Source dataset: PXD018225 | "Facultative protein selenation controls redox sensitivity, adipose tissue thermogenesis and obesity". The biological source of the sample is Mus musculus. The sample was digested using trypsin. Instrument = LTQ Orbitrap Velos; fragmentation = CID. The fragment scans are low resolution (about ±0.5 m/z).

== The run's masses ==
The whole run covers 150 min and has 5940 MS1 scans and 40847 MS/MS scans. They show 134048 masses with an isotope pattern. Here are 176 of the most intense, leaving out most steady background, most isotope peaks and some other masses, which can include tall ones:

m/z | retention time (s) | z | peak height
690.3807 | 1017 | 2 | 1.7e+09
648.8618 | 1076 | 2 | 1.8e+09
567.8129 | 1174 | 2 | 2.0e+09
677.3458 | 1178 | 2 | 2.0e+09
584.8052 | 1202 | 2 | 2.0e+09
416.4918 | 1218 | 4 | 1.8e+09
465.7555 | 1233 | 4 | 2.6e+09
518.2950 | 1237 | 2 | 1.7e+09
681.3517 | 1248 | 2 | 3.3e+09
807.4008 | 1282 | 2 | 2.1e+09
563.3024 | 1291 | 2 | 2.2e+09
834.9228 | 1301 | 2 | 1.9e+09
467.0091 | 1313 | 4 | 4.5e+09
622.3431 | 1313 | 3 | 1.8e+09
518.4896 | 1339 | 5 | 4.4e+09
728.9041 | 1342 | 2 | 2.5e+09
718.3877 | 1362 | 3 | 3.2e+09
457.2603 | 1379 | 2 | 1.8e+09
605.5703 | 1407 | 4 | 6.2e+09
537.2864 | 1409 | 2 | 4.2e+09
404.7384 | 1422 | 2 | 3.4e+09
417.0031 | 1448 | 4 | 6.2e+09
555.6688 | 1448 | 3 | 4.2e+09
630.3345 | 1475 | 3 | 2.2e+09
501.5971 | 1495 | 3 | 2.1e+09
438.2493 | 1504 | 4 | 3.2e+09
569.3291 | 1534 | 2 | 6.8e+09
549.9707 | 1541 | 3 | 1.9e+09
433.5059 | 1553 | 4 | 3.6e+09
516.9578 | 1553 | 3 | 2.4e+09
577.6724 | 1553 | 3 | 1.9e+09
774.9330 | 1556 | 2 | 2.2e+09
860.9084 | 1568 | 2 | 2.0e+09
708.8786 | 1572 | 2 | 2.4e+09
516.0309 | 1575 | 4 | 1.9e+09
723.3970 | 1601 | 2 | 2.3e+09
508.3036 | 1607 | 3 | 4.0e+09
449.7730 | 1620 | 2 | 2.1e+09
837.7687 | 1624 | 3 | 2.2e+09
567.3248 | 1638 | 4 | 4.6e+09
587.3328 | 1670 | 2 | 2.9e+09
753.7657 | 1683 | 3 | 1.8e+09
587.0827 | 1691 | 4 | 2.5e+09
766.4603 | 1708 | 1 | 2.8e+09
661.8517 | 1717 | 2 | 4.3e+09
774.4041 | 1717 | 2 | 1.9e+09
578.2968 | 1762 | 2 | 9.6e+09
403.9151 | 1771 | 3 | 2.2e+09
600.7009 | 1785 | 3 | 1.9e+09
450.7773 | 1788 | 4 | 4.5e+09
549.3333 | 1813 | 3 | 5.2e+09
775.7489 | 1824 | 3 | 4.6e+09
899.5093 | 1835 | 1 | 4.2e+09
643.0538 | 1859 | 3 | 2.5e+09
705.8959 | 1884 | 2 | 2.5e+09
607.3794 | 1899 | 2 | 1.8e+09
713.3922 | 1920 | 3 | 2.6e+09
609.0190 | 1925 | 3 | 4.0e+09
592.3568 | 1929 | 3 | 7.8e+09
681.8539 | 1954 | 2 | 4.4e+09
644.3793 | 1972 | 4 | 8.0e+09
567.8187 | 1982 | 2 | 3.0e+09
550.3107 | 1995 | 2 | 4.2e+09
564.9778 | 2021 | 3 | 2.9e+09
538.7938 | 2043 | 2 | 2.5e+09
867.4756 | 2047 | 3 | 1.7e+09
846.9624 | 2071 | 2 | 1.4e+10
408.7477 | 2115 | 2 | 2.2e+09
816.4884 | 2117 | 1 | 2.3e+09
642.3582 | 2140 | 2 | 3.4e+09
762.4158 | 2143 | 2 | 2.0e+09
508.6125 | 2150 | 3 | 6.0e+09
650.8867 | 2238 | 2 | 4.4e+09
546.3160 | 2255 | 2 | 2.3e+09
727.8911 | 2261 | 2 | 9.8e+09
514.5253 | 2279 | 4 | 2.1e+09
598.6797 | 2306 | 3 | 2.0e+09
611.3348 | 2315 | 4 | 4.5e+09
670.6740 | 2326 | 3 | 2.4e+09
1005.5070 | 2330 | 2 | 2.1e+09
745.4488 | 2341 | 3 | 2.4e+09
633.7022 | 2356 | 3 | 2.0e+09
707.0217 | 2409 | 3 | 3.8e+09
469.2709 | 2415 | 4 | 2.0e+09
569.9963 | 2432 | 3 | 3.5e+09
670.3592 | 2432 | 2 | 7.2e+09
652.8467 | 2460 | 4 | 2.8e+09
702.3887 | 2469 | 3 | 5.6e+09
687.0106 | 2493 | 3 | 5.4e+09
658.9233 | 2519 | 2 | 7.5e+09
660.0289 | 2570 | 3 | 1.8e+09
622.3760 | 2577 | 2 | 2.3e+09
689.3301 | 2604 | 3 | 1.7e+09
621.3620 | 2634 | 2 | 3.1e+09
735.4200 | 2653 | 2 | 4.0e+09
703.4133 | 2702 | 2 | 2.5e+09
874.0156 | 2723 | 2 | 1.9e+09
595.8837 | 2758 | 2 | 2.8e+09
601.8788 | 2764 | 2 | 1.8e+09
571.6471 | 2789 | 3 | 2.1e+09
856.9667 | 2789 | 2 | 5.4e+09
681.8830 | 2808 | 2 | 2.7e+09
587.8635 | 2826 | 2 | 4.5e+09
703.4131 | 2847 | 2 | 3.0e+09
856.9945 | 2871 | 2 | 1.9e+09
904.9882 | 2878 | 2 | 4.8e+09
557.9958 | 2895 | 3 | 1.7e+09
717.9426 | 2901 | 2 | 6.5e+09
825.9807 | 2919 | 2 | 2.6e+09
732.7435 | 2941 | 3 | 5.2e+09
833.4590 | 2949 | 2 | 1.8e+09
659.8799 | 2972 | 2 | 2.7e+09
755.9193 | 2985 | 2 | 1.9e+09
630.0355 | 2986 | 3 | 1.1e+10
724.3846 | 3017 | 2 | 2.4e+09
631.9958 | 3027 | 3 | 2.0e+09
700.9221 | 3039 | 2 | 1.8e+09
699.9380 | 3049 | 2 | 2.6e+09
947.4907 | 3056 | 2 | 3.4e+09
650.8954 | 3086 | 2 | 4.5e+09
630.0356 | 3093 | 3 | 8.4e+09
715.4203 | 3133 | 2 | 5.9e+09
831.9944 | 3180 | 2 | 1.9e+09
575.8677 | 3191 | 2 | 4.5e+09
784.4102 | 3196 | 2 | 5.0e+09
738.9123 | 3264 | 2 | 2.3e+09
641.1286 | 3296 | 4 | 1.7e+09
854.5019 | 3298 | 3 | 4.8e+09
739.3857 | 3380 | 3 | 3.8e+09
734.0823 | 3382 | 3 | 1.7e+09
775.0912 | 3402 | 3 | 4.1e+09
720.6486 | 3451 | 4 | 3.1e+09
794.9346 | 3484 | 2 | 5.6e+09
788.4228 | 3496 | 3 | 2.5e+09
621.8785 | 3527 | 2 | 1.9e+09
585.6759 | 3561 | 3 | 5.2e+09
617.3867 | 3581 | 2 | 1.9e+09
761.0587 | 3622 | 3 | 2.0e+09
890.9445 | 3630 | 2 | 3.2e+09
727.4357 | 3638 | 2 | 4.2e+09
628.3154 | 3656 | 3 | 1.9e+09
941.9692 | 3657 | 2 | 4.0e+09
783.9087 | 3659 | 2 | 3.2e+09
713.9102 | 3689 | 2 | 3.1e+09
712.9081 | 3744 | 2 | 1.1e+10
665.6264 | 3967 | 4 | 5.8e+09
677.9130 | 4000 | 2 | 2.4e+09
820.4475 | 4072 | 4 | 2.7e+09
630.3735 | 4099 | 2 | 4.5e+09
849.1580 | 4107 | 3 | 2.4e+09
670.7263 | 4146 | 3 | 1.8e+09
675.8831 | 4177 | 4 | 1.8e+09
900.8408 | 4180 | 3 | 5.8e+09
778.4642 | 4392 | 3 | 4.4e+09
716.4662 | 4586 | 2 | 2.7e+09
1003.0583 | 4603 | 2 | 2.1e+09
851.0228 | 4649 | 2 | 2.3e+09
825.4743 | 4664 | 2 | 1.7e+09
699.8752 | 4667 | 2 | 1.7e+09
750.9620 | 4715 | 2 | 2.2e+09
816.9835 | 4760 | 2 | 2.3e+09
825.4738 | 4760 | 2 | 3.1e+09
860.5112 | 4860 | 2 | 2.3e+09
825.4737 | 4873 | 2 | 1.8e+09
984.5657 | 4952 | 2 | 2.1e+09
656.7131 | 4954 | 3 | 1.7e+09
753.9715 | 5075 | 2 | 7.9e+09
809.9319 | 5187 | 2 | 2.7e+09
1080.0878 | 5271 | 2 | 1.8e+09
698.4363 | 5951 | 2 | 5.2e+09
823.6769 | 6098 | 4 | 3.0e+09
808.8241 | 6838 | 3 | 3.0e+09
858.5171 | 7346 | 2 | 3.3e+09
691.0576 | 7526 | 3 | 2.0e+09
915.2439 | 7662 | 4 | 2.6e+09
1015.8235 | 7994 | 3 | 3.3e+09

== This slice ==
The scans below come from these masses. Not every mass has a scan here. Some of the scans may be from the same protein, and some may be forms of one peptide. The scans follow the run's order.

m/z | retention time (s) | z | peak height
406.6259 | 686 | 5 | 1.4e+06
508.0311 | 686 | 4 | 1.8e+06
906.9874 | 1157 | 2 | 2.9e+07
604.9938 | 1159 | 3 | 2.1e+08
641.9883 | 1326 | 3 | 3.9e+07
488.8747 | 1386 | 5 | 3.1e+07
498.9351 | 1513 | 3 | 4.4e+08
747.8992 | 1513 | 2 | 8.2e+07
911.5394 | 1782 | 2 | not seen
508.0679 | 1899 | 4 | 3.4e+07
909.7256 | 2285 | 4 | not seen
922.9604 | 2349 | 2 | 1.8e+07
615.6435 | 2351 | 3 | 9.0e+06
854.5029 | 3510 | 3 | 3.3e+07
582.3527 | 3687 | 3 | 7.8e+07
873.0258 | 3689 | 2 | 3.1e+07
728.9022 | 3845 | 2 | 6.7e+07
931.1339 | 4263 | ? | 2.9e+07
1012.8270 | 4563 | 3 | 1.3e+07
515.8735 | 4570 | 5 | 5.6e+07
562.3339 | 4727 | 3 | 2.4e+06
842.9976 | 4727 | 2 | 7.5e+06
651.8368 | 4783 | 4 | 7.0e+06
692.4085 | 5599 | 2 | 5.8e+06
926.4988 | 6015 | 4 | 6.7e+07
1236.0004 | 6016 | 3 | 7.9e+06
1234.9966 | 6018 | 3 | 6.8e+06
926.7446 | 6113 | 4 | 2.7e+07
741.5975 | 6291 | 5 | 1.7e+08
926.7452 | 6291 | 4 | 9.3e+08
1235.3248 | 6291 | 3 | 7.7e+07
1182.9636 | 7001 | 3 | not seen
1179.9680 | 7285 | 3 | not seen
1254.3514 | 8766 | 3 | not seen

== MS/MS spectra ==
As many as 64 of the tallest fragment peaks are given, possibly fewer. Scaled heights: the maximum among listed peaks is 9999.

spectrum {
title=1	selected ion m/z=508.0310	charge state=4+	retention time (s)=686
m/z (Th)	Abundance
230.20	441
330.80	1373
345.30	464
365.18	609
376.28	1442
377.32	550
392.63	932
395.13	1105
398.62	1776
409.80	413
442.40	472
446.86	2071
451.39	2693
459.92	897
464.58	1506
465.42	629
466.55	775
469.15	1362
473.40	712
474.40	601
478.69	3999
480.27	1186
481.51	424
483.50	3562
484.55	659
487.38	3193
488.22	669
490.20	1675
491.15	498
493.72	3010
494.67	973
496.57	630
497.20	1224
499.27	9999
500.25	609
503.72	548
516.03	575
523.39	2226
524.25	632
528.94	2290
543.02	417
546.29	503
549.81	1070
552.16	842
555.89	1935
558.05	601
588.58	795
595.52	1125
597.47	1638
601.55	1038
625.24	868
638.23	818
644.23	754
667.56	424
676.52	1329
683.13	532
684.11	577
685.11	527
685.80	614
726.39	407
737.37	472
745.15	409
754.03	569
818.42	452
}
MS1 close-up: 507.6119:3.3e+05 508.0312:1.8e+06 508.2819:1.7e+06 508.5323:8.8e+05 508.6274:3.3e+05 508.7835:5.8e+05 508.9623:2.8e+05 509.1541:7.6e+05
Sequences that fit: {"VGAHTLGTVHTHSAHFK(tmt)": "near certain, 99%"}
From: Amine oxidase [copper-containing] 3 (Aoc3, O70423)
Peaks accounted for: {"y3²⁺": 330.80, "b4": 365.18, "y1": 376.28, "b10²⁺": 487.38, "y2": 523.39, "y2+i": 524.25, "b11-H2O²⁺ or y7²⁺": 528.94, "b16³⁺": 552.16, "y13³⁺": 555.89, "y8²⁺ or b12-H2O²⁺": 597.47, "y14³⁺": 601.55, "y15³⁺": 625.24, "b14-H2O²⁺": 676.52, "b8": 737.37, "b15²⁺": 754.03}

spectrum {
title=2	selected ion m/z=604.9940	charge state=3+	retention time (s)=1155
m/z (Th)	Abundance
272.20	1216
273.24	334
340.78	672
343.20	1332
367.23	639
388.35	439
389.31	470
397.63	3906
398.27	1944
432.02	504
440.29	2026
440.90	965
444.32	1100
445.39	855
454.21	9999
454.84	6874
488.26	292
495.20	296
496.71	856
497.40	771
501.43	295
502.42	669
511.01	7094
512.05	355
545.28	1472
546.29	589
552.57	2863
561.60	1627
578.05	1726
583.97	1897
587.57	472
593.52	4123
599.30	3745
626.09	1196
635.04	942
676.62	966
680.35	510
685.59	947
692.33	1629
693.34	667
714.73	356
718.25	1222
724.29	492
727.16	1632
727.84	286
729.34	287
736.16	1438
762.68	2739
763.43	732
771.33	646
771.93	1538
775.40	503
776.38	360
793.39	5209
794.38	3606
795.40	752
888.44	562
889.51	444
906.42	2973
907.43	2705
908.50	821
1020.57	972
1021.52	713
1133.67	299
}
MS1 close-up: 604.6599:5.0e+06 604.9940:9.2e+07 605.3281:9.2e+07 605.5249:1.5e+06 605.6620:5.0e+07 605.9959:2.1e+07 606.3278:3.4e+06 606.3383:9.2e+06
Sequences that fit: {"(tmt)-HQGQNLLTM(ox)TTAPR": "near certain, 99%"}
From: Amine oxidase [copper-containing] 3 (Aoc3, O70423)
Peaks accounted for: {"y2": 272.20, "b4²⁺": 340.78, "y3": 343.20, "b1": 367.23, "y7²⁺ or b5²⁺": 397.63, "y4": 444.32, "y8²⁺ or b6²⁺": 454.21, "b2": 495.20, "b7²⁺": 511.01, "y5": 545.28, "y5+i": 546.29, "b8²⁺": 561.60, "precursor-H2O³⁺": 599.30, "b9²⁺": 635.04, "b4": 680.35, "b10²⁺": 685.59, "y6": 692.33, "y6+i": 693.34, "b11²⁺": 736.16, "b12²⁺": 771.33, "y7-H2O": 775.40, "y7": 793.39, "y8-H2O": 888.44, "y8": 906.42, "b7": 1020.57, "b7+i": 1021.52, "y10": 1133.67}

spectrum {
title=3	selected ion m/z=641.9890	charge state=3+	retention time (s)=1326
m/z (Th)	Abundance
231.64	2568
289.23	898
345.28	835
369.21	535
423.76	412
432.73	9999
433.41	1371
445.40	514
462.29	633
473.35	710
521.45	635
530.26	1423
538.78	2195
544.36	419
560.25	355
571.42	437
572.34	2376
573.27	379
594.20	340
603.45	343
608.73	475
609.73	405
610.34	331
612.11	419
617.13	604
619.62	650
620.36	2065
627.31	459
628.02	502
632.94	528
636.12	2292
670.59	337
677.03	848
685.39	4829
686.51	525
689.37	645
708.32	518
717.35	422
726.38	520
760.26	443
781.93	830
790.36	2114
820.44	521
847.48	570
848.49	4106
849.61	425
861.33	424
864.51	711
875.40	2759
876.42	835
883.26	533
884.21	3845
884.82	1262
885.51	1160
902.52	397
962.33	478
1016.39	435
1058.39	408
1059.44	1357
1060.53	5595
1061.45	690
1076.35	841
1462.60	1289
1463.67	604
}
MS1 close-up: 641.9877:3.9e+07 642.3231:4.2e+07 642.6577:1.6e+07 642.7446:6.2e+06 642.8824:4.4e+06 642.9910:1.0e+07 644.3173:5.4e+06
Sequences that fit: {"(tmt)-DQVIYPDSAEDMRR": "near certain, 99%"}
From: ATP-binding cassette sub-family D member 1 (Abcd1, P48410)
Peaks accounted for: {"y3²⁺": 231.64, "y4²⁺ or y7³⁺": 289.23, "b1": 345.28, "y7-H2O²⁺": 423.76, "y7²⁺": 432.73, "y3": 462.29, "b2": 473.35, "y9²⁺": 538.78, "a3": 544.36, "y4-NH3": 560.25, "b3": 572.34, "b3+i": 573.27, "y10²⁺": 620.36, "precursor-H2O³⁺": 636.12, "y11²⁺": 677.03, "b4": 685.39, "b4+i": 686.51, "y5-NH3": 689.37, "y12-H2O²⁺": 717.35, "y12²⁺": 726.38, "y6-NH3": 760.26, "y13²⁺": 790.36, "a5": 820.44, "b5": 848.49, "b5+i": 849.61, "y7": 864.51, "b13²⁺": 875.40, "y9-NH3": 1059.44, "b7": 1060.53, "b7+i": 1061.45, "y9": 1076.35, "b11": 1462.60, "b11+i": 1463.67}

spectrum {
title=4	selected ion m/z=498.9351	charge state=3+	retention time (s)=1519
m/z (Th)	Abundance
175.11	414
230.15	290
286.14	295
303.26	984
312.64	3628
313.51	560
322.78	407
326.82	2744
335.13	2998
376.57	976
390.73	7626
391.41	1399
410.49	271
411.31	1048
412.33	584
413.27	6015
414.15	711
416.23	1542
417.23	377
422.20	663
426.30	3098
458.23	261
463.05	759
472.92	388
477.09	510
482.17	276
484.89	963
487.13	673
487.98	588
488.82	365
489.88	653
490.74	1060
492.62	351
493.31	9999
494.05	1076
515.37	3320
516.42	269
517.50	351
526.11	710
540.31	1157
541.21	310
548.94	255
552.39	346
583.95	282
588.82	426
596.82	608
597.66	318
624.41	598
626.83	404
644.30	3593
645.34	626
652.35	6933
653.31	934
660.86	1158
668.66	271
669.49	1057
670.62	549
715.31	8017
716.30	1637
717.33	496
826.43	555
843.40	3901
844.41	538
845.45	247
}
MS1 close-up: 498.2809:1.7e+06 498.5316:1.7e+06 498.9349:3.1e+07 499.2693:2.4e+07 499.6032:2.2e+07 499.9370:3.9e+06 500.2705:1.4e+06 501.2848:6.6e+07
Sequences that fit: {"(tmt)-WVHQAC(nem)LQR": "near certain, 99%"}
From: E3 ubiquitin-protein ligase MARCHF5 (Marchf5, Q3KNM2)
Peaks accounted for: {"y1": 175.11, "y2-NH3": 286.14, "y2": 303.26, "y4²⁺": 322.78, "b3²⁺": 326.82, "b4²⁺": 390.73, "y3 or b1": 416.23, "y6²⁺": 422.20, "b5²⁺": 426.30, "y7²⁺": 490.74, "precursor-H2O³⁺": 493.31, "b2": 515.37, "b2+i": 516.42, "y8²⁺ or b6²⁺": 540.31, "b7²⁺": 596.82, "a3": 624.41, "y4": 644.30, "y4+i": 645.34, "b3": 652.35, "b3+i": 653.31, "b8²⁺": 660.86, "y5": 715.31, "y5+i": 716.30, "y6": 843.40, "y6+i": 844.41}

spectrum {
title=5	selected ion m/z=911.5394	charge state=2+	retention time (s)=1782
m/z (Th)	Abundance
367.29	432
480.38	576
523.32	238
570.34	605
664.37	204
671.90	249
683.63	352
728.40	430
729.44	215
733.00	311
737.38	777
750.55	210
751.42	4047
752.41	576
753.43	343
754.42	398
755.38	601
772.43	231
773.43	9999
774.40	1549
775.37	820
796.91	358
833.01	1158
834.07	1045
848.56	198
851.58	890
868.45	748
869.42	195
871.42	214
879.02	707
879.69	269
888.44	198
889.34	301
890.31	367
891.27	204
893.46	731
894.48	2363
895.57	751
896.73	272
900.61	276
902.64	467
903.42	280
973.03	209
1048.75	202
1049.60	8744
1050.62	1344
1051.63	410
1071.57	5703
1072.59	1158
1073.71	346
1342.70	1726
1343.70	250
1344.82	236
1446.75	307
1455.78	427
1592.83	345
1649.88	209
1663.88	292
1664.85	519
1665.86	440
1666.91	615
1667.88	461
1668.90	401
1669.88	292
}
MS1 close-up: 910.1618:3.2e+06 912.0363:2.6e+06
Sequences that fit: unassigned

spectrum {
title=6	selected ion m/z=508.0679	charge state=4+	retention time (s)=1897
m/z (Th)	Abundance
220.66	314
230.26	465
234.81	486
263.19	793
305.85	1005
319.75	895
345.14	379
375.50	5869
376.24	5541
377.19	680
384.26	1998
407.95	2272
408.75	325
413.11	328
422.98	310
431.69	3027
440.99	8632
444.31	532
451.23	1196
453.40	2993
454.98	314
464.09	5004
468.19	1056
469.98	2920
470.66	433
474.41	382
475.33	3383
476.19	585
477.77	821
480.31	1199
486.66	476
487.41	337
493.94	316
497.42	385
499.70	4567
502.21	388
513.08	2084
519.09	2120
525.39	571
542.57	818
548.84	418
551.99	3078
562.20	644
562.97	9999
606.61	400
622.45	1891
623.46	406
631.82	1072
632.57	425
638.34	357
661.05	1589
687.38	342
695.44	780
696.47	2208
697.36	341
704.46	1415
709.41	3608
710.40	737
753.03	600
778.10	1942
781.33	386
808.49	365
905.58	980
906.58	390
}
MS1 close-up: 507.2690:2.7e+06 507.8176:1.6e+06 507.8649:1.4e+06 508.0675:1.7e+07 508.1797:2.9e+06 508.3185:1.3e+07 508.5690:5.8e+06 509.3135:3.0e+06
Sequences that fit: {"(tmt)-THGLEK(tmt)PVSFVK(tmt)": "near certain, 99%"}
From: Neuroblastoma amplified sequence (Nbas, E9Q411)
Peaks accounted for: {"b3²⁺": 263.19, "b4²⁺": 319.75, "b6³⁺": 375.50, "y1": 376.24, "y1+i": 377.19, "b5²⁺": 384.26, "b7³⁺": 407.95, "b8³⁺": 440.99, "y6²⁺": 453.40, "b2": 468.19, "b9³⁺": 469.98, "y2": 475.33, "y2+i": 476.19, "b10³⁺": 519.09, "b3": 525.39, "b11³⁺": 551.99, "b6²⁺": 562.97, "y3": 622.45, "y3+i": 623.46, "y7²⁺": 631.82, "b4": 638.34, "b8²⁺": 661.05, "y8²⁺": 696.47, "b9²⁺": 704.46, "y4": 709.41, "y4+i": 710.40, "y9²⁺": 753.03, "b10²⁺": 778.10, "y5": 808.49, "y6": 905.58, "y6+i": 906.58}

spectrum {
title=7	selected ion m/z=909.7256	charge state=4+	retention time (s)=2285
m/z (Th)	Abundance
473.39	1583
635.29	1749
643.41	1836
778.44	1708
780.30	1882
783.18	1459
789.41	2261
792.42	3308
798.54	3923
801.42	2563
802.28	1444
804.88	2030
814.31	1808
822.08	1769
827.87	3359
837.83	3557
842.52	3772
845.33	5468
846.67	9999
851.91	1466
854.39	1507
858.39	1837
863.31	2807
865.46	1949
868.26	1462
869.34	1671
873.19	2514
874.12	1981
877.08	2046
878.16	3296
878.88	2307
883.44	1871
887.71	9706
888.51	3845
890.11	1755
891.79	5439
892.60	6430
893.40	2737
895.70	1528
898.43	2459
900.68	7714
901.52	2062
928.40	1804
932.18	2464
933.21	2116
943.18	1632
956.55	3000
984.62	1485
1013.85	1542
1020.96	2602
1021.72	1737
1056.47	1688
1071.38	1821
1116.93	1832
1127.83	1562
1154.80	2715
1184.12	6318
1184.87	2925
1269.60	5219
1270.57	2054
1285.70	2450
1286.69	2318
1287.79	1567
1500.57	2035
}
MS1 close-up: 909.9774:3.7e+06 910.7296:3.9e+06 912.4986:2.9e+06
Sequences that fit: {"(tmt)-GSGIVTNGSFSSSNAEGVEK(tmt)PQTTPNGSLQAR": "very likely, 90%"}
From: Rho GTPase-activating protein 24 (Arhgap24, Q8C4V1)
Peaks accounted for: {"y12²⁺": 635.29, "b5": 643.41, "b15²⁺": 798.54, "y8": 842.52, "b7": 858.39, "b16²⁺": 863.31, "y23³⁺ or y14²⁺": 878.88, "b17²⁺": 891.79, "b8-NH3": 898.43, "b18-H2O²⁺": 932.18, "y16²⁺": 956.55, "b9-H2O": 984.62, "y17²⁺": 1020.96, "y18²⁺": 1056.47, "b20²⁺": 1184.12, "y12": 1269.60, "y12+i": 1270.57}

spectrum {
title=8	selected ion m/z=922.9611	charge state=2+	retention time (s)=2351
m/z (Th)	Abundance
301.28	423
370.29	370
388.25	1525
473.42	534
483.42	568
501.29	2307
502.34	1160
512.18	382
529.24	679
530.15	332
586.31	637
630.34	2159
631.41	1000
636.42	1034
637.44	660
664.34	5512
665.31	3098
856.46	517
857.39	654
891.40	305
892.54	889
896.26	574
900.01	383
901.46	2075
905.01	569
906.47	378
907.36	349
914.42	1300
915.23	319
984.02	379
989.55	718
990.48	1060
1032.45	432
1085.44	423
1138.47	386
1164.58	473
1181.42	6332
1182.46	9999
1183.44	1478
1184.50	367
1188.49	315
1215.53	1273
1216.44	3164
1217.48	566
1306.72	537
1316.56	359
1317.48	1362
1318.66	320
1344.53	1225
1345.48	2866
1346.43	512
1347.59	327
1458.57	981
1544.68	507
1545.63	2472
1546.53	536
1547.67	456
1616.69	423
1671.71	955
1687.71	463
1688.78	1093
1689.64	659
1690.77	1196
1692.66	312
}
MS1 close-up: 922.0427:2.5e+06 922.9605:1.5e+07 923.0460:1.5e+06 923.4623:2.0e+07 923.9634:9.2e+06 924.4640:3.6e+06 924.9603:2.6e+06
Sequences that fit: {"(tmt)-ASLYPC(nem)PETPQER": "near certain, 99%"}
From: V-type proton ATPase 116 kDa subunit a 1 (Atp6v0a1, Q9Z1G4)
Peaks accounted for: {"b1": 301.28, "b2-H2O": 370.29, "b2": 388.25, "a3": 473.42, "b3-H2O": 483.42, "b3": 501.29, "y4-NH3": 512.18, "y4": 529.24, "y5": 630.34, "y5+i": 631.41, "a4": 636.42, "b4": 664.34, "b4+i": 665.31, "y7": 856.46, "b6": 989.55, "y9-NH3": 1164.58, "y9": 1181.42, "b8": 1215.53, "b9": 1316.56, "y10": 1344.53, "y12": 1544.68}

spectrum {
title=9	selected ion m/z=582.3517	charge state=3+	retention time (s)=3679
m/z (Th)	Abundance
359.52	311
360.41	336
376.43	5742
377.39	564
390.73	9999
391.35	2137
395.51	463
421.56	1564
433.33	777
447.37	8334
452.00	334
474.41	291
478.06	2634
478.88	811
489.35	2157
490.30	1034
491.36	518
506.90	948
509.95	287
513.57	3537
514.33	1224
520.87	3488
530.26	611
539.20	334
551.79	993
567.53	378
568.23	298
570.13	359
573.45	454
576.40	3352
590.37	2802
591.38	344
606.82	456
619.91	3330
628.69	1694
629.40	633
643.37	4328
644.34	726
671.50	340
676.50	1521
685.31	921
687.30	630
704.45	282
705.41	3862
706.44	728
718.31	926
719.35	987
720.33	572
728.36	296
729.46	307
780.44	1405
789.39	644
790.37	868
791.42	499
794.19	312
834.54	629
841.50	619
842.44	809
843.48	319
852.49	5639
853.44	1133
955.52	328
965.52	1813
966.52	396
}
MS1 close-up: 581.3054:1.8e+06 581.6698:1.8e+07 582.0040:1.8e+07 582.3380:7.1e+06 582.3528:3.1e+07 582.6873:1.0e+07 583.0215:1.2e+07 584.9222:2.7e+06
Sequences that fit: {"(tmt)-AQTLHLFDTLK(tmt)": "near certain, 99%"}
From: Neuroblastoma amplified sequence (Nbas, E9Q411)
Peaks accounted for: {"y1": 376.43, "y1+i": 377.39, "b5²⁺": 390.73, "b6²⁺": 447.37, "y2": 489.35, "b7²⁺": 520.87, "b3": 530.26, "y7²⁺": 551.79, "precursor-H2O³⁺": 576.40, "y3": 590.37, "y3+i": 591.38, "b9-H2O²⁺": 619.91, "b9²⁺": 628.69, "b4": 643.37, "b4+i": 644.34, "b10-H2O²⁺": 676.50, "b10²⁺": 685.31, "y4": 705.41, "y4+i": 706.44, "b5": 780.44, "y5": 852.49, "y5+i": 853.44, "y6": 965.52, "y6+i": 966.52}

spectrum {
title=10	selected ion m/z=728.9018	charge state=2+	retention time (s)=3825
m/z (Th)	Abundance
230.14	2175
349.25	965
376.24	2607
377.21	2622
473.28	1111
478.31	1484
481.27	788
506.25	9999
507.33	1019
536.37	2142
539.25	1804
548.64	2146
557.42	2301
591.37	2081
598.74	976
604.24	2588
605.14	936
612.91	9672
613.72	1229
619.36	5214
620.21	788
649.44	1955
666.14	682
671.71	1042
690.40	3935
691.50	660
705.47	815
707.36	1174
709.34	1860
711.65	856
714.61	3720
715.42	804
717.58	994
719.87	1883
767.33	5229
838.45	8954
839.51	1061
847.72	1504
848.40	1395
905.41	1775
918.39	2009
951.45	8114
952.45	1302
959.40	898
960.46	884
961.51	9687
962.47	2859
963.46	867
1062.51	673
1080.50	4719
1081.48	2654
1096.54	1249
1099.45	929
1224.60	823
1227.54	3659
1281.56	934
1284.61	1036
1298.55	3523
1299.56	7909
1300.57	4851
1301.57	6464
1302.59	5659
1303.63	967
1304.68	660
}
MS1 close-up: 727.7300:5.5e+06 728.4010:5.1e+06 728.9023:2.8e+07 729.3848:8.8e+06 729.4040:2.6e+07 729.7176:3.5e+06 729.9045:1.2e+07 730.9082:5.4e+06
Sequences that fit: {"(tmt)-FEIAC(nem)YK(tmt)": "near certain, 99%"}
From: Ribosome maturation protein SBDS (Sbds, P70122)
Peaks accounted for: {"a1": 349.25, "y1": 376.24, "b1": 377.21, "a2": 478.31, "b2": 506.25, "b2+i": 507.33, "y2": 539.25, "a3": 591.37, "b3": 619.36, "b3+i": 620.21, "b4": 690.40, "b4+i": 691.50, "precursor-H2O²⁺": 719.87, "y3": 767.33, "y4": 838.45, "y4+i": 839.51, "b5": 918.39, "y5": 951.45, "y5+i": 952.45, "y6-H2O": 1062.51, "y6": 1080.50}

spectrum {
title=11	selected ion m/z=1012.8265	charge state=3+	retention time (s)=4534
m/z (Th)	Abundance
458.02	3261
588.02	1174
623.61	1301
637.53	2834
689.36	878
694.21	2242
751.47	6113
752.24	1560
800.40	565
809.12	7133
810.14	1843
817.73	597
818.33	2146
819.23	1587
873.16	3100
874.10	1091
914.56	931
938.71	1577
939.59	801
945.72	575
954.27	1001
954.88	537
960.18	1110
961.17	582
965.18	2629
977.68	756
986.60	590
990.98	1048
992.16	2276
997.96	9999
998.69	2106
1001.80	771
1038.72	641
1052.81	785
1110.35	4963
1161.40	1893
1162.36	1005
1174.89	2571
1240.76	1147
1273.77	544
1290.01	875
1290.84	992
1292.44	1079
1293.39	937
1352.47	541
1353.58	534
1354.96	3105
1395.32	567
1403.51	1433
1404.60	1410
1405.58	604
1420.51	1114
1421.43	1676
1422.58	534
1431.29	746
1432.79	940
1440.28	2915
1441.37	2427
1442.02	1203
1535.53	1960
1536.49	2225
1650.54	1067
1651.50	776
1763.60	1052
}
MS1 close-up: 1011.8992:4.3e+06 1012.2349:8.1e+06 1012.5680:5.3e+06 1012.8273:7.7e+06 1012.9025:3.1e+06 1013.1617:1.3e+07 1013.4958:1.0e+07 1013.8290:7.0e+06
Sequences that fit: {"(tmt)-VEVK(tmt)PYVLDDQMC(nem)DEC(nem)QGTR": "near certain, 99%"}
From: Cytoplasmic polyadenylation element-binding protein 3 (Cpeb3, Q7TN99)
Peaks accounted for: {"b4²⁺": 458.02, "b6²⁺": 588.02, "b7²⁺": 637.53, "y5": 689.36, "b8²⁺": 694.21, "b9²⁺": 751.47, "b10²⁺": 809.12, "y6": 818.33, "b11²⁺": 873.16, "b4": 914.56, "b12²⁺": 938.71, "b14²⁺": 1110.35, "y8": 1161.40, "y8+i": 1162.36, "b15²⁺ or b6": 1174.89, "y17²⁺": 1240.76, "b7": 1273.77, "y18²⁺": 1290.01, "y9": 1292.44, "y9+i": 1293.39, "b17²⁺": 1352.47, "y19²⁺": 1354.96, "y10-NH3": 1403.51, "y10-NH3+i": 1404.60, "y10": 1420.51, "y11": 1535.53, "y11+i": 1536.49, "y12": 1650.54, "y12+i": 1651.50, "y13": 1763.60}

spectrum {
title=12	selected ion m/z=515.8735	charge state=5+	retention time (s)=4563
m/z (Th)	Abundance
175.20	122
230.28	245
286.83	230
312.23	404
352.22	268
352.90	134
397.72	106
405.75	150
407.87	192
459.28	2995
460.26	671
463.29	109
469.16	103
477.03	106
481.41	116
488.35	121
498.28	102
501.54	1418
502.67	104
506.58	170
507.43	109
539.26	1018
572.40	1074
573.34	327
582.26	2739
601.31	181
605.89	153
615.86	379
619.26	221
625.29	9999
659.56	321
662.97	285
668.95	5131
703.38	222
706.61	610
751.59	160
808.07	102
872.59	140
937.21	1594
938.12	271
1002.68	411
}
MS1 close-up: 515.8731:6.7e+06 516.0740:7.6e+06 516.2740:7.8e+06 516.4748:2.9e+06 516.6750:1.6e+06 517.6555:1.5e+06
Sequences that fit: {"(tmt)-RPVLDREYQDIEEMIFHR": "near certain, 99%"}
From: Amine oxidase [copper-containing] 3 (Aoc3, O70423)
Peaks accounted for: {"y3²⁺": 230.28, "y4²⁺": 286.83, "y2": 312.23, "y5²⁺": 352.22, "y3": 459.28, "y3+i": 460.26, "b10³⁺": 501.54, "b11³⁺ or b7-H2O²⁺": 539.26, "y4": 572.40, "y4+i": 573.34, "b12³⁺ or b3": 582.26, "b13³⁺": 625.29, "b14³⁺": 668.95, "y5": 703.38, "b13²⁺": 937.21, "b14²⁺": 1002.68}

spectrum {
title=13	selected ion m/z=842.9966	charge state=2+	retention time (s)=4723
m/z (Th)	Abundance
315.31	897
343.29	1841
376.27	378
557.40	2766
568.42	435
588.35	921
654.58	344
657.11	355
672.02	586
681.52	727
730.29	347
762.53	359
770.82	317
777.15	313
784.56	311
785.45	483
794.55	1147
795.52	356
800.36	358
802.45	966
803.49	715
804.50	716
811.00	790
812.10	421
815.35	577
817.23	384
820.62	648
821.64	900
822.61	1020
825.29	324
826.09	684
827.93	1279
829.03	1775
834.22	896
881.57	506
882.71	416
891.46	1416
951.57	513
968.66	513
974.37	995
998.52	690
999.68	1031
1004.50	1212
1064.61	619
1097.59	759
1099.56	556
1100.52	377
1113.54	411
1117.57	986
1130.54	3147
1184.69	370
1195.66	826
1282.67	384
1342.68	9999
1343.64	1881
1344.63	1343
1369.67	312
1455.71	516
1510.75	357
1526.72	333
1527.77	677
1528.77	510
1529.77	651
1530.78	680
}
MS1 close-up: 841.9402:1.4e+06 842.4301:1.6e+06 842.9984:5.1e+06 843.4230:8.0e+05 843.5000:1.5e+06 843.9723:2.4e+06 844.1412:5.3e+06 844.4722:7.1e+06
Sequences that fit: {"(tmt)-LPQLLSSESVNLR": "near certain, 99%"}
From: Interferon-related developmental regulator 2 (Ifrd2, Q9D8U0)
Peaks accounted for: {"a1": 315.31, "b1": 343.29, "b3": 568.42, "y5": 588.35, "y12²⁺": 672.02, "b4": 681.52, "b5": 794.55, "b5+i": 795.52, "y7": 804.50, "precursor-H2O²⁺": 834.22, "b6": 881.57, "y8": 891.46, "b7-NH3": 951.57, "b7": 968.66, "y9": 1004.50, "b8": 1097.59, "y10-H2O": 1099.56, "y10": 1117.57, "b9": 1184.69, "y12": 1342.68, "y12+i": 1343.64, "b12": 1510.75}

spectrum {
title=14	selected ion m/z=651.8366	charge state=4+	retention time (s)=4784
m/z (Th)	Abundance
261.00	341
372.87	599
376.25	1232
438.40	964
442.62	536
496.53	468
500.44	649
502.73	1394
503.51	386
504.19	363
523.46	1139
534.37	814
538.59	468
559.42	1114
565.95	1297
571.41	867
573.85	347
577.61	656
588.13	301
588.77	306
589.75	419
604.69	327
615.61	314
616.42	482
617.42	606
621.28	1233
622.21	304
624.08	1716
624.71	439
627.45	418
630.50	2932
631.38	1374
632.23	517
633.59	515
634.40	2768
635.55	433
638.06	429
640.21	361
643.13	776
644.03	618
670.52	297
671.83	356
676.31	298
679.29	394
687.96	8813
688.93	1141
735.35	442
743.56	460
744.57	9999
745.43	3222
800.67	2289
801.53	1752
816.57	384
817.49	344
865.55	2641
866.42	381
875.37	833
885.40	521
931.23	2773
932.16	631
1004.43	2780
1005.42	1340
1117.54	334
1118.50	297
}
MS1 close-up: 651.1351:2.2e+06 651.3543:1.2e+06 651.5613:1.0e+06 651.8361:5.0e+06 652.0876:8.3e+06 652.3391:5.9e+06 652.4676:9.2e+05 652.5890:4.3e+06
Sequences that fit: {"(tmt)-TGNELMEILDEMDQSHRK(tmt)": "near certain, 99%"}
From: Zinc finger TRAF-type-containing protein 1 (Zftraf1, P0DW87)
Peaks accounted for: {"y1": 376.25, "b6²⁺": 438.40, "y11³⁺": 534.37, "b8²⁺": 559.42, "y7²⁺": 565.95, "y13³⁺": 621.28, "y8²⁺": 630.50, "y9²⁺": 687.96, "y10²⁺": 744.57, "y12²⁺": 865.55, "b6": 875.37, "y13²⁺": 931.23, "b7": 1004.43, "b7+i": 1005.42, "b8": 1117.54, "b8+i": 1118.50}

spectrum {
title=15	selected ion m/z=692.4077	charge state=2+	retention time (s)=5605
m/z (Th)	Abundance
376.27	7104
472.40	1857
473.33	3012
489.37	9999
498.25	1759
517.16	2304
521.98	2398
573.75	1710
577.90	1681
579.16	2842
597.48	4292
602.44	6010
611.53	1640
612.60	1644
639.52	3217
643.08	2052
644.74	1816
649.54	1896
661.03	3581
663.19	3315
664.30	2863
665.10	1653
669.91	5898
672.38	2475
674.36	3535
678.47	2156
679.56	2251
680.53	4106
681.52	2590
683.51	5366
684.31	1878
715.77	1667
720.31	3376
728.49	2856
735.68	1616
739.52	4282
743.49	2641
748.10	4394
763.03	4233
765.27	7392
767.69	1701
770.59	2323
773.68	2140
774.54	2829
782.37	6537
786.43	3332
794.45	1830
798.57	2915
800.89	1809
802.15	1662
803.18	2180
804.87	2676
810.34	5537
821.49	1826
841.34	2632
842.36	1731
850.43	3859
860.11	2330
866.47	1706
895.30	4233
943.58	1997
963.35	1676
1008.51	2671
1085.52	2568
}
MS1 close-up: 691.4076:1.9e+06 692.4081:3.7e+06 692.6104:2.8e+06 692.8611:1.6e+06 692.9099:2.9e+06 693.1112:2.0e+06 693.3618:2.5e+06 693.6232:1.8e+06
Sequences that fit: {"C(nem)IVGFHILK(tmt)": "near certain, 99%"}
From: Lysosomal-trafficking regulator (Lyst, P97412)
Peaks accounted for: {"y1": 376.27, "y6²⁺ or y2-NH3": 472.40, "y2": 489.37, "b4": 498.25, "y7²⁺": 521.98, "y3": 602.44, "precursor-H2O²⁺": 683.51, "y4": 739.52, "b6": 782.37, "b7": 895.30, "y6": 943.58, "b8": 1008.51}

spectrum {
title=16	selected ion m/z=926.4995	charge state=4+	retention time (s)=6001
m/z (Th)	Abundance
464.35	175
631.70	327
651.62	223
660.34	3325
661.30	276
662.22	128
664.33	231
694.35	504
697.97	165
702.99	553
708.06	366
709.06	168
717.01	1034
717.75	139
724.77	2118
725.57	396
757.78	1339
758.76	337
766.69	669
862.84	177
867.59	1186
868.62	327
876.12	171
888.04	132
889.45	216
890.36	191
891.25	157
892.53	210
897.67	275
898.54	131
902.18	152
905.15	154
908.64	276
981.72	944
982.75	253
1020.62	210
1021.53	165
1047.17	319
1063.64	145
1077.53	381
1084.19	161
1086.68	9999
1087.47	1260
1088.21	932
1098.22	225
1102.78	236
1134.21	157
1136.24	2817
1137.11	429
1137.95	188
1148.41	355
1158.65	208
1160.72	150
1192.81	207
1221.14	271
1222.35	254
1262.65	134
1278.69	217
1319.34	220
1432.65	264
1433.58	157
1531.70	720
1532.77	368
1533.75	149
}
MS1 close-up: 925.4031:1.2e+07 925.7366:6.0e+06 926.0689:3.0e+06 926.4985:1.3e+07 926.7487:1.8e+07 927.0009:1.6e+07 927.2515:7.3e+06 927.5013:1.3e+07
Sequences that fit: {"(tmt)-YASIC(nem)QQNGIVPIVEPEILPDGDHDLK(tmt)R": "very likely, 90%"}
From: Fructose-bisphosphate aldolase A (Aldoa, P05064) (or a close relative)
Peaks accounted for: {"b9²⁺": 660.34, "b4": 664.33, "b10²⁺": 717.01, "y17³⁺": 724.77, "y18³⁺": 757.78, "y13²⁺": 867.59, "b5": 892.53, "y5": 897.67, "y5+i": 898.54, "y15²⁺": 981.72, "b6": 1020.62, "b6+i": 1021.53, "y17²⁺": 1086.68, "y18²⁺": 1136.24, "b7": 1148.41, "y19²⁺": 1192.81, "y20²⁺": 1221.14, "b10": 1432.65, "b10+i": 1433.58, "b11": 1531.70, "b11+i": 1532.77}

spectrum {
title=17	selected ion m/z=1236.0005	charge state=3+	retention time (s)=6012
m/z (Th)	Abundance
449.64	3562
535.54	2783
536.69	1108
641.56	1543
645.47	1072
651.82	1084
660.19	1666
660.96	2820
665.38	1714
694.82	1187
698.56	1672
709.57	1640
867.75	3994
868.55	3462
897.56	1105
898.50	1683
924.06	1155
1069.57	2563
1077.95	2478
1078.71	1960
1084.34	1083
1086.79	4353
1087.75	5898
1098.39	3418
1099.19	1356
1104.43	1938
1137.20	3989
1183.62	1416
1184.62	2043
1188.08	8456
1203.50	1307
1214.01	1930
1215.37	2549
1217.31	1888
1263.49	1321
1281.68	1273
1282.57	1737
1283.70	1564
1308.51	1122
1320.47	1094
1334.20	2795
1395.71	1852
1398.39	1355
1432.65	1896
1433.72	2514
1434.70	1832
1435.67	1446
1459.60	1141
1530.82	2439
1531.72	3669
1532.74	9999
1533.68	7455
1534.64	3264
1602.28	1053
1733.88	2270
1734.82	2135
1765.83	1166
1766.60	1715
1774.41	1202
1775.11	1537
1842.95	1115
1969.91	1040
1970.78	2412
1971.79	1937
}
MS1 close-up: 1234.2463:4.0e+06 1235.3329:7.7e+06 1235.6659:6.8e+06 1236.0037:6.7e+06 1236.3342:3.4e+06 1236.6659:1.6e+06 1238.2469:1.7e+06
Sequences that fit: {"(tmt)-YASIC(nem)QQNGIVPIVEPEILPDGDHDLK(tmt)R selected as M+3": "toss-up, 60%", "(tmt)-YASIC(nem)QQN(deam)GIVPIVEPEILPDGDHDLK(tmt)R selected as M+2": "long shot, 30%"}
From: Fructose-bisphosphate aldolase A (Aldoa, P05064) (or a close relative)
Fragments explained for the leading candidate: {"y5²⁺": 449.64, "y7²⁺": 535.54, "y9²⁺": 641.56, "y3": 645.47, "y13²⁺": 867.75, "y5": 897.56, "y7": 1069.57, "y17²⁺": 1086.79, "b17²⁺": 1098.39, "y27³⁺": 1104.43, "y19-H2O²⁺": 1183.62, "y8": 1184.62, "y9": 1281.68, "b10": 1432.65, "b11": 1531.72, "y13": 1733.88, "y13+i": 1734.82, "b15": 1969.91}

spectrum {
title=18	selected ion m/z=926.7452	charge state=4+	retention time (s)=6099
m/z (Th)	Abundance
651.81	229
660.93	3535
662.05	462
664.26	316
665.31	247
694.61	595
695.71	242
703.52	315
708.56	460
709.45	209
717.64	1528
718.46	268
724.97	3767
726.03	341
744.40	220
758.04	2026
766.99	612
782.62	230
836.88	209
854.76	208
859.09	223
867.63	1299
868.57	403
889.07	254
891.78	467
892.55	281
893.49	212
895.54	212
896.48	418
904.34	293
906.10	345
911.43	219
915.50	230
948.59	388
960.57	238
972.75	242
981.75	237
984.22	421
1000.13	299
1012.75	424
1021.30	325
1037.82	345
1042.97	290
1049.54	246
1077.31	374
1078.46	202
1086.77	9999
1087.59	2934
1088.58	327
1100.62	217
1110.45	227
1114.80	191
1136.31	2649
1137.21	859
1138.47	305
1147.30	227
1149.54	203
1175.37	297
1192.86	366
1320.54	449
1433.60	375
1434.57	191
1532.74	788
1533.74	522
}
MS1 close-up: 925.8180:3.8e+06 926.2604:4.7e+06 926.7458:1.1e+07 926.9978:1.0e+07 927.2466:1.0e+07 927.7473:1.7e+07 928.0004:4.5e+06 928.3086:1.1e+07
Sequences that fit: {"(tmt)-YASIC(nem)Q(deam)QNGIVPIVEPEILPDGDHDLK(tmt)R": "toss-up, 50%", "(tmt)-YASIC(nem)QQN(deam)GIVPIVEPEILPDGDHDLK(tmt)R": "long shot, 20%", "(tmt)-YASIC(nem)QQ(deam)NGIVPIVEPEILPDGDHDLK(tmt)R": "long shot, 15%"}
From: Fructose-bisphosphate aldolase A (Aldoa, P05064) (or a close relative)
Fragments explained for the leading candidate: {"b9²⁺": 660.93, "b4": 664.26, "b10²⁺": 717.64, "y17³⁺": 724.97, "y18³⁺": 758.04, "y13²⁺": 867.63, "y17²⁺": 1086.77, "y18²⁺": 1136.31, "b7": 1149.54, "y19²⁺": 1192.86, "b9": 1320.54, "b10": 1433.60, "b10+i": 1434.57, "b11": 1532.74, "b11+i": 1533.74}

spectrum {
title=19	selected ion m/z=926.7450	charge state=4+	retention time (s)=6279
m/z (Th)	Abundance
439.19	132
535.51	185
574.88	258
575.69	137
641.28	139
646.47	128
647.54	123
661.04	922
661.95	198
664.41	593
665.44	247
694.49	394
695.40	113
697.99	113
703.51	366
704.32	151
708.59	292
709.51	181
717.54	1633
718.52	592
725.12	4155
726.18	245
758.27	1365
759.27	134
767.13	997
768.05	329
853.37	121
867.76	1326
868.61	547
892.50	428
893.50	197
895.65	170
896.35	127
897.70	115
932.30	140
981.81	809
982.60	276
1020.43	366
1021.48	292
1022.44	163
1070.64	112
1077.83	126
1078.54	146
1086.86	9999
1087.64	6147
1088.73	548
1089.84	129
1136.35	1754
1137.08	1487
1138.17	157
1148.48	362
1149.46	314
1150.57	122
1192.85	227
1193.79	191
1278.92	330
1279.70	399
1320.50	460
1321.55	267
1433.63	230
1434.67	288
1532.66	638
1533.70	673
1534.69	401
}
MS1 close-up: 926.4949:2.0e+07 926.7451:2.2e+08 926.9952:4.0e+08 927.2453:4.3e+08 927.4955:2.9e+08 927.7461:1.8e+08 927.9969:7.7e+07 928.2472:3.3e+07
Compared with scan 16, the neutral mass is about 0.98 Da heavier. Shared peaks include scan 16's b6, b7, y13²⁺, y15²⁺, y17²⁺, y17³⁺, y18²⁺ and y19²⁺.
Sequences that fit: {"(tmt)-YASIC(nem)QQN(deam)GIVPIVEPEILPDGDHDLK(tmt)R": "very likely, 90%"}
From: Fructose-bisphosphate aldolase A (Aldoa, P05064) (or a close relative)
Peaks accounted for: {"b9²⁺": 661.04, "b4": 664.41, "b4+i": 665.44, "b10²⁺": 717.54, "y17³⁺": 725.12, "b11²⁺": 767.13, "y13²⁺": 867.76, "b5": 892.50, "b5+i": 893.50, "y15²⁺": 981.81, "b6": 1020.43, "b6+i": 1021.48, "y17²⁺": 1086.86, "y18²⁺": 1136.35, "b7": 1148.48, "b7+i": 1149.46, "y19²⁺": 1192.85, "y21²⁺": 1278.92, "b9": 1320.50, "b9+i": 1321.55, "b10": 1433.63, "b11": 1532.66, "b11+i": 1533.70}

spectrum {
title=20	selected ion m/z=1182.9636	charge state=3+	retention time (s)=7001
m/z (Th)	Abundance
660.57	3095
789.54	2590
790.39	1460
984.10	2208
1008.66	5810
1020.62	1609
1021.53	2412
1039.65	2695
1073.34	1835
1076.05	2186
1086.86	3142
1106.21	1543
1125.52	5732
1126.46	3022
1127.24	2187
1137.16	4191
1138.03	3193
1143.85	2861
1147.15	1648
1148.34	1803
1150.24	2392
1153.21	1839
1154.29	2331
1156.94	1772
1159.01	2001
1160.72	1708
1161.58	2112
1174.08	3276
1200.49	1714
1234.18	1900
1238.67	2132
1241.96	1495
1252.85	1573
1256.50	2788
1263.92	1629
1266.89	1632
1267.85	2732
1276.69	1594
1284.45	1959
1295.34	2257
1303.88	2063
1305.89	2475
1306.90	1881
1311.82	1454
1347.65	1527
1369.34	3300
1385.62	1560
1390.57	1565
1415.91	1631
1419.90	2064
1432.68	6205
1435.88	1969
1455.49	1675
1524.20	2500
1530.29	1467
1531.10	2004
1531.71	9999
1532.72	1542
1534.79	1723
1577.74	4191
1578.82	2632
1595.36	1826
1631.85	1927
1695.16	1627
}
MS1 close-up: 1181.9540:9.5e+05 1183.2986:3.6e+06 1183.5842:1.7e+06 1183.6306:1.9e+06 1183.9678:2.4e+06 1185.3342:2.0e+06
Against scan 16, the neutral mass is about 156.10 Da lighter. The peaks in common include scan 16's b6, b7, b10 and b11. Shifted by that mass, divided by the ion's charge: that scan's y13²⁺ to 789.54 (y12²⁺ here), y17²⁺ to 1008.66 (y16²⁺ here).
Sequences that fit: {"(tmt)-YASIC(nem)QQNGIVPIVEPEILPDGDHDLK(tmt)": "very likely, 90%"}
From: Fructose-bisphosphate aldolase A (Aldoa, P05064) (or a close relative)
Peaks accounted for: {"y12²⁺": 789.54, "y16²⁺": 1008.66, "b6": 1020.62, "y8": 1125.52, "y8+i": 1126.46, "b7": 1148.34, "y20²⁺": 1200.49, "y9": 1238.67, "b10": 1432.68, "b11": 1531.71, "b11+i": 1532.72, "y12 or y26²⁺": 1577.74}

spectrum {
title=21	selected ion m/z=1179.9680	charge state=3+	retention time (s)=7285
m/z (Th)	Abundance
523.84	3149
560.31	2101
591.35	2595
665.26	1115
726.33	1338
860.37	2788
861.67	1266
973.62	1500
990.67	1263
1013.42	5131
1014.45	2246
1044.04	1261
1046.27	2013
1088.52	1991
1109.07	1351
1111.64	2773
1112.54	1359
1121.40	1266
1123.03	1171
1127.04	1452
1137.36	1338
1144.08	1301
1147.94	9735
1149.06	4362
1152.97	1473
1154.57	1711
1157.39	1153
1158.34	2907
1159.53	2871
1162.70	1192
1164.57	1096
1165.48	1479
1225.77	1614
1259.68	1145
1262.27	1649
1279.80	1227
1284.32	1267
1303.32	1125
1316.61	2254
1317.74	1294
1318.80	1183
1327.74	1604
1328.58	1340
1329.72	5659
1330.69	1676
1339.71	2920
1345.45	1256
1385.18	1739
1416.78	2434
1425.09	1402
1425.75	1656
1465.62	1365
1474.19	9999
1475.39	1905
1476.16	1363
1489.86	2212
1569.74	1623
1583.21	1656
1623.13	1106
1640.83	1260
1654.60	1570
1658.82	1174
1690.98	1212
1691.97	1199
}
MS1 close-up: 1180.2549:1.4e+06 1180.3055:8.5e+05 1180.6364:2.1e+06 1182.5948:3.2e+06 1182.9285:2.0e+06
Sequences that fit: {"(tmt)-FTLPGDIDIDSIAYEELSPADK(tmt)EPSK(tmt)": "very likely, 90%"}
From: Neuroblastoma amplified sequence (Nbas, E9Q411)
Peaks accounted for: {"y5²⁺": 523.84, "y3": 560.31, "b3": 591.35, "b6": 860.37, "b7": 973.62, "b8": 1088.52, "y16²⁺": 1111.64, "y18²⁺": 1225.77, "b10": 1316.61, "b10+i": 1317.74, "y8": 1329.72, "y8+i": 1330.69, "y20²⁺": 1339.71, "y9": 1416.78, "y23²⁺": 1474.19, "b23²⁺": 1489.86, "b13-H2O": 1569.74, "y11-H2O": 1640.83, "y11": 1658.82}

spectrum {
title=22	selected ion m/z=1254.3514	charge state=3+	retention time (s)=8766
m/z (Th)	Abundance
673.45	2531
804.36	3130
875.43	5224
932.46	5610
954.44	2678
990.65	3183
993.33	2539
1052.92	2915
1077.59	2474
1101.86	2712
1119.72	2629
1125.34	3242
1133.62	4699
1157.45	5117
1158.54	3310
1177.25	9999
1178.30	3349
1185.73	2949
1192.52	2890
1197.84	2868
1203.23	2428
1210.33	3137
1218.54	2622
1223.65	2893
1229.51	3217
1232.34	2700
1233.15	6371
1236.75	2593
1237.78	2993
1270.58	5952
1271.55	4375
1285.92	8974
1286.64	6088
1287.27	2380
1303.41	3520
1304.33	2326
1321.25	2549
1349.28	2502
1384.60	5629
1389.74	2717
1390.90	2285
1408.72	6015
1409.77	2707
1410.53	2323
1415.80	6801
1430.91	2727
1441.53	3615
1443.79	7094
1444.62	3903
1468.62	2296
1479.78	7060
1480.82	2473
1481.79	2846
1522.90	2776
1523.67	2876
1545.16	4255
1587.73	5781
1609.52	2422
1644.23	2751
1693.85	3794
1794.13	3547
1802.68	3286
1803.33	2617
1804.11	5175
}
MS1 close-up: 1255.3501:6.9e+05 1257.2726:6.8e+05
Sequences that fit: {"(tmt)-WQEMAGPQIPEGEVVK(tmt)DSEQALYELVK(tmt)": "near certain, 99%"}
From: Mesoderm induction early response protein 2 (Mier2, Q3U3N0)
Peaks accounted for: {"b4": 804.36, "b5": 875.43, "b6": 932.46, "y13²⁺": 990.65, "b16²⁺": 1119.72, "y16²⁺": 1133.62, "b8": 1157.45, "b8+i": 1158.54, "b17²⁺": 1177.25, "y8": 1192.52, "y17²⁺": 1197.84, "b9": 1270.58, "b9+i": 1271.55, "b20²⁺": 1349.28, "b21²⁺": 1384.60, "y10": 1408.72, "y10+i": 1409.77, "b22²⁺": 1441.53, "y22²⁺": 1443.79, "y23²⁺": 1479.78, "b23²⁺": 1522.90, "y11": 1523.67, "y24²⁺": 1545.16, "b24²⁺": 1587.73, "y25²⁺": 1609.52, "b25²⁺": 1644.23, "b26²⁺": 1693.85}

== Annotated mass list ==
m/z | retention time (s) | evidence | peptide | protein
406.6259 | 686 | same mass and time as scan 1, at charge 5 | VGAHTLGTVHTHSAHFK(tmt) | Aoc3
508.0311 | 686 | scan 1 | VGAHTLGTVHTHSAHFK(tmt) | Aoc3
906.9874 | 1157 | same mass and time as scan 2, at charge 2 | (tmt)-HQGQNLLTM(ox)TTAPR | Aoc3
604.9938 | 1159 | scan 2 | (tmt)-HQGQNLLTM(ox)TTAPR | Aoc3
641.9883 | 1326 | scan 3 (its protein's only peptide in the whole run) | (tmt)-DQVIYPDSAEDMRR | Abcd1 (rests on one peptide)
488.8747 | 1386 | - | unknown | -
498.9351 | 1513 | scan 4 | (tmt)-WVHQAC(nem)LQR | Marchf5
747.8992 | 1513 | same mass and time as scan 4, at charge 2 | (tmt)-WVHQAC(nem)LQR | Marchf5
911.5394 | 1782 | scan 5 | unknown | -
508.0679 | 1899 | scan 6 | (tmt)-THGLEK(tmt)PVSFVK(tmt) | Nbas
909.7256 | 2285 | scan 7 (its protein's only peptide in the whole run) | (tmt)-GSGIVTNGSFSSSNAEGVEK(tmt)PQTTPNGSLQAR | Arhgap24 (rests on one peptide)
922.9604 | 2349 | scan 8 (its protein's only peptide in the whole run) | (tmt)-ASLYPC(nem)PETPQER | Atp6v0a1 (rests on one peptide)
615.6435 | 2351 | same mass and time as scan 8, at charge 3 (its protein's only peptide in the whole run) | (tmt)-ASLYPC(nem)PETPQER | Atp6v0a1 (rests on one peptide)
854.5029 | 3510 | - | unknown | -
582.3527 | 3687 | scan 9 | (tmt)-AQTLHLFDTLK(tmt) | Nbas
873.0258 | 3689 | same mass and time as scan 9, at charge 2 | (tmt)-AQTLHLFDTLK(tmt) | Nbas
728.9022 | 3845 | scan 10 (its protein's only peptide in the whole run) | (tmt)-FEIAC(nem)YK(tmt) | Sbds (rests on one peptide)
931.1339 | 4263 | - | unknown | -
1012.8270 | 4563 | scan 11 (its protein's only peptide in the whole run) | (tmt)-VEVK(tmt)PYVLDDQMC(nem)DEC(nem)QGTR | Cpeb3 (rests on one peptide)
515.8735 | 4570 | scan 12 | (tmt)-RPVLDREYQDIEEMIFHR | Aoc3
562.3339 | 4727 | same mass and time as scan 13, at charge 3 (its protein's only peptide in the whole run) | (tmt)-LPQLLSSESVNLR | Ifrd2 (rests on one peptide)
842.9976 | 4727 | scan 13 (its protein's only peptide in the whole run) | (tmt)-LPQLLSSESVNLR | Ifrd2 (rests on one peptide)
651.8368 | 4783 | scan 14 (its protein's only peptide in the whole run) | (tmt)-TGNELMEILDEMDQSHRK(tmt) | Zftraf1 (rests on one peptide)
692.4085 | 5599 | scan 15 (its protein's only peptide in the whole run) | C(nem)IVGFHILK(tmt) | Lyst (rests on one peptide)
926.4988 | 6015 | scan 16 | (tmt)-YASIC(nem)QQNGIVPIVEPEILPDGDHDLK(tmt)R | Aldoa (or a close relative)
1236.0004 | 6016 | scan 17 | (tmt)-YASIC(nem)QQNGIVPIVEPEILPDGDHDLK(tmt)R selected as M+3 (uncertain) | Aldoa (or a close relative)
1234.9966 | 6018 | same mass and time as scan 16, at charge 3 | (tmt)-YASIC(nem)QQNGIVPIVEPEILPDGDHDLK(tmt)R | Aldoa (or a close relative)
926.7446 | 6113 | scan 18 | (tmt)-YASIC(nem)Q(deam)QNGIVPIVEPEILPDGDHDLK(tmt)R (site uncertain) | Aldoa (or a close relative)
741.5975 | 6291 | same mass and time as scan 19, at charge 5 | (tmt)-YASIC(nem)QQN(deam)GIVPIVEPEILPDGDHDLK(tmt)R | Aldoa (or a close relative)
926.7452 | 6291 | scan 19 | (tmt)-YASIC(nem)QQN(deam)GIVPIVEPEILPDGDHDLK(tmt)R | Aldoa (or a close relative)
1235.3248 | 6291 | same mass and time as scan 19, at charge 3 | (tmt)-YASIC(nem)QQN(deam)GIVPIVEPEILPDGDHDLK(tmt)R | Aldoa (or a close relative)
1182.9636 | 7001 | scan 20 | (tmt)-YASIC(nem)QQNGIVPIVEPEILPDGDHDLK(tmt) | Aldoa (or a close relative)
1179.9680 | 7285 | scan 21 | (tmt)-FTLPGDIDIDSIAYEELSPADK(tmt)EPSK(tmt) | Nbas
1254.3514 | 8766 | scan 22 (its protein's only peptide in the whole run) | (tmt)-WQEMAGPQIPEGEVVK(tmt)DSEQALYELVK(tmt) | Mier2 (rests on one peptide)

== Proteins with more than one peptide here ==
- Scans 1, 2 and 12: 3 peptides of Amine oxidase [copper-containing] 3 (Aoc3, O70423). These scans cover residues 169-186, 203-216 and 511-527 of its 765 residues.
- Scans 6, 9 and 21: 3 peptides of Neuroblastoma amplified sequence (Nbas, E9Q411). These scans cover residues 626-651, 1051-1062 and 1708-1718 of its 2356 residues.
- Scans 16, 17, 18, 19 and 20: 2 peptides of Fructose-bisphosphate aldolase A (Aldoa, P05064). These scans cover residues 174-201 of its 364 residues. Each could also come from a close relative.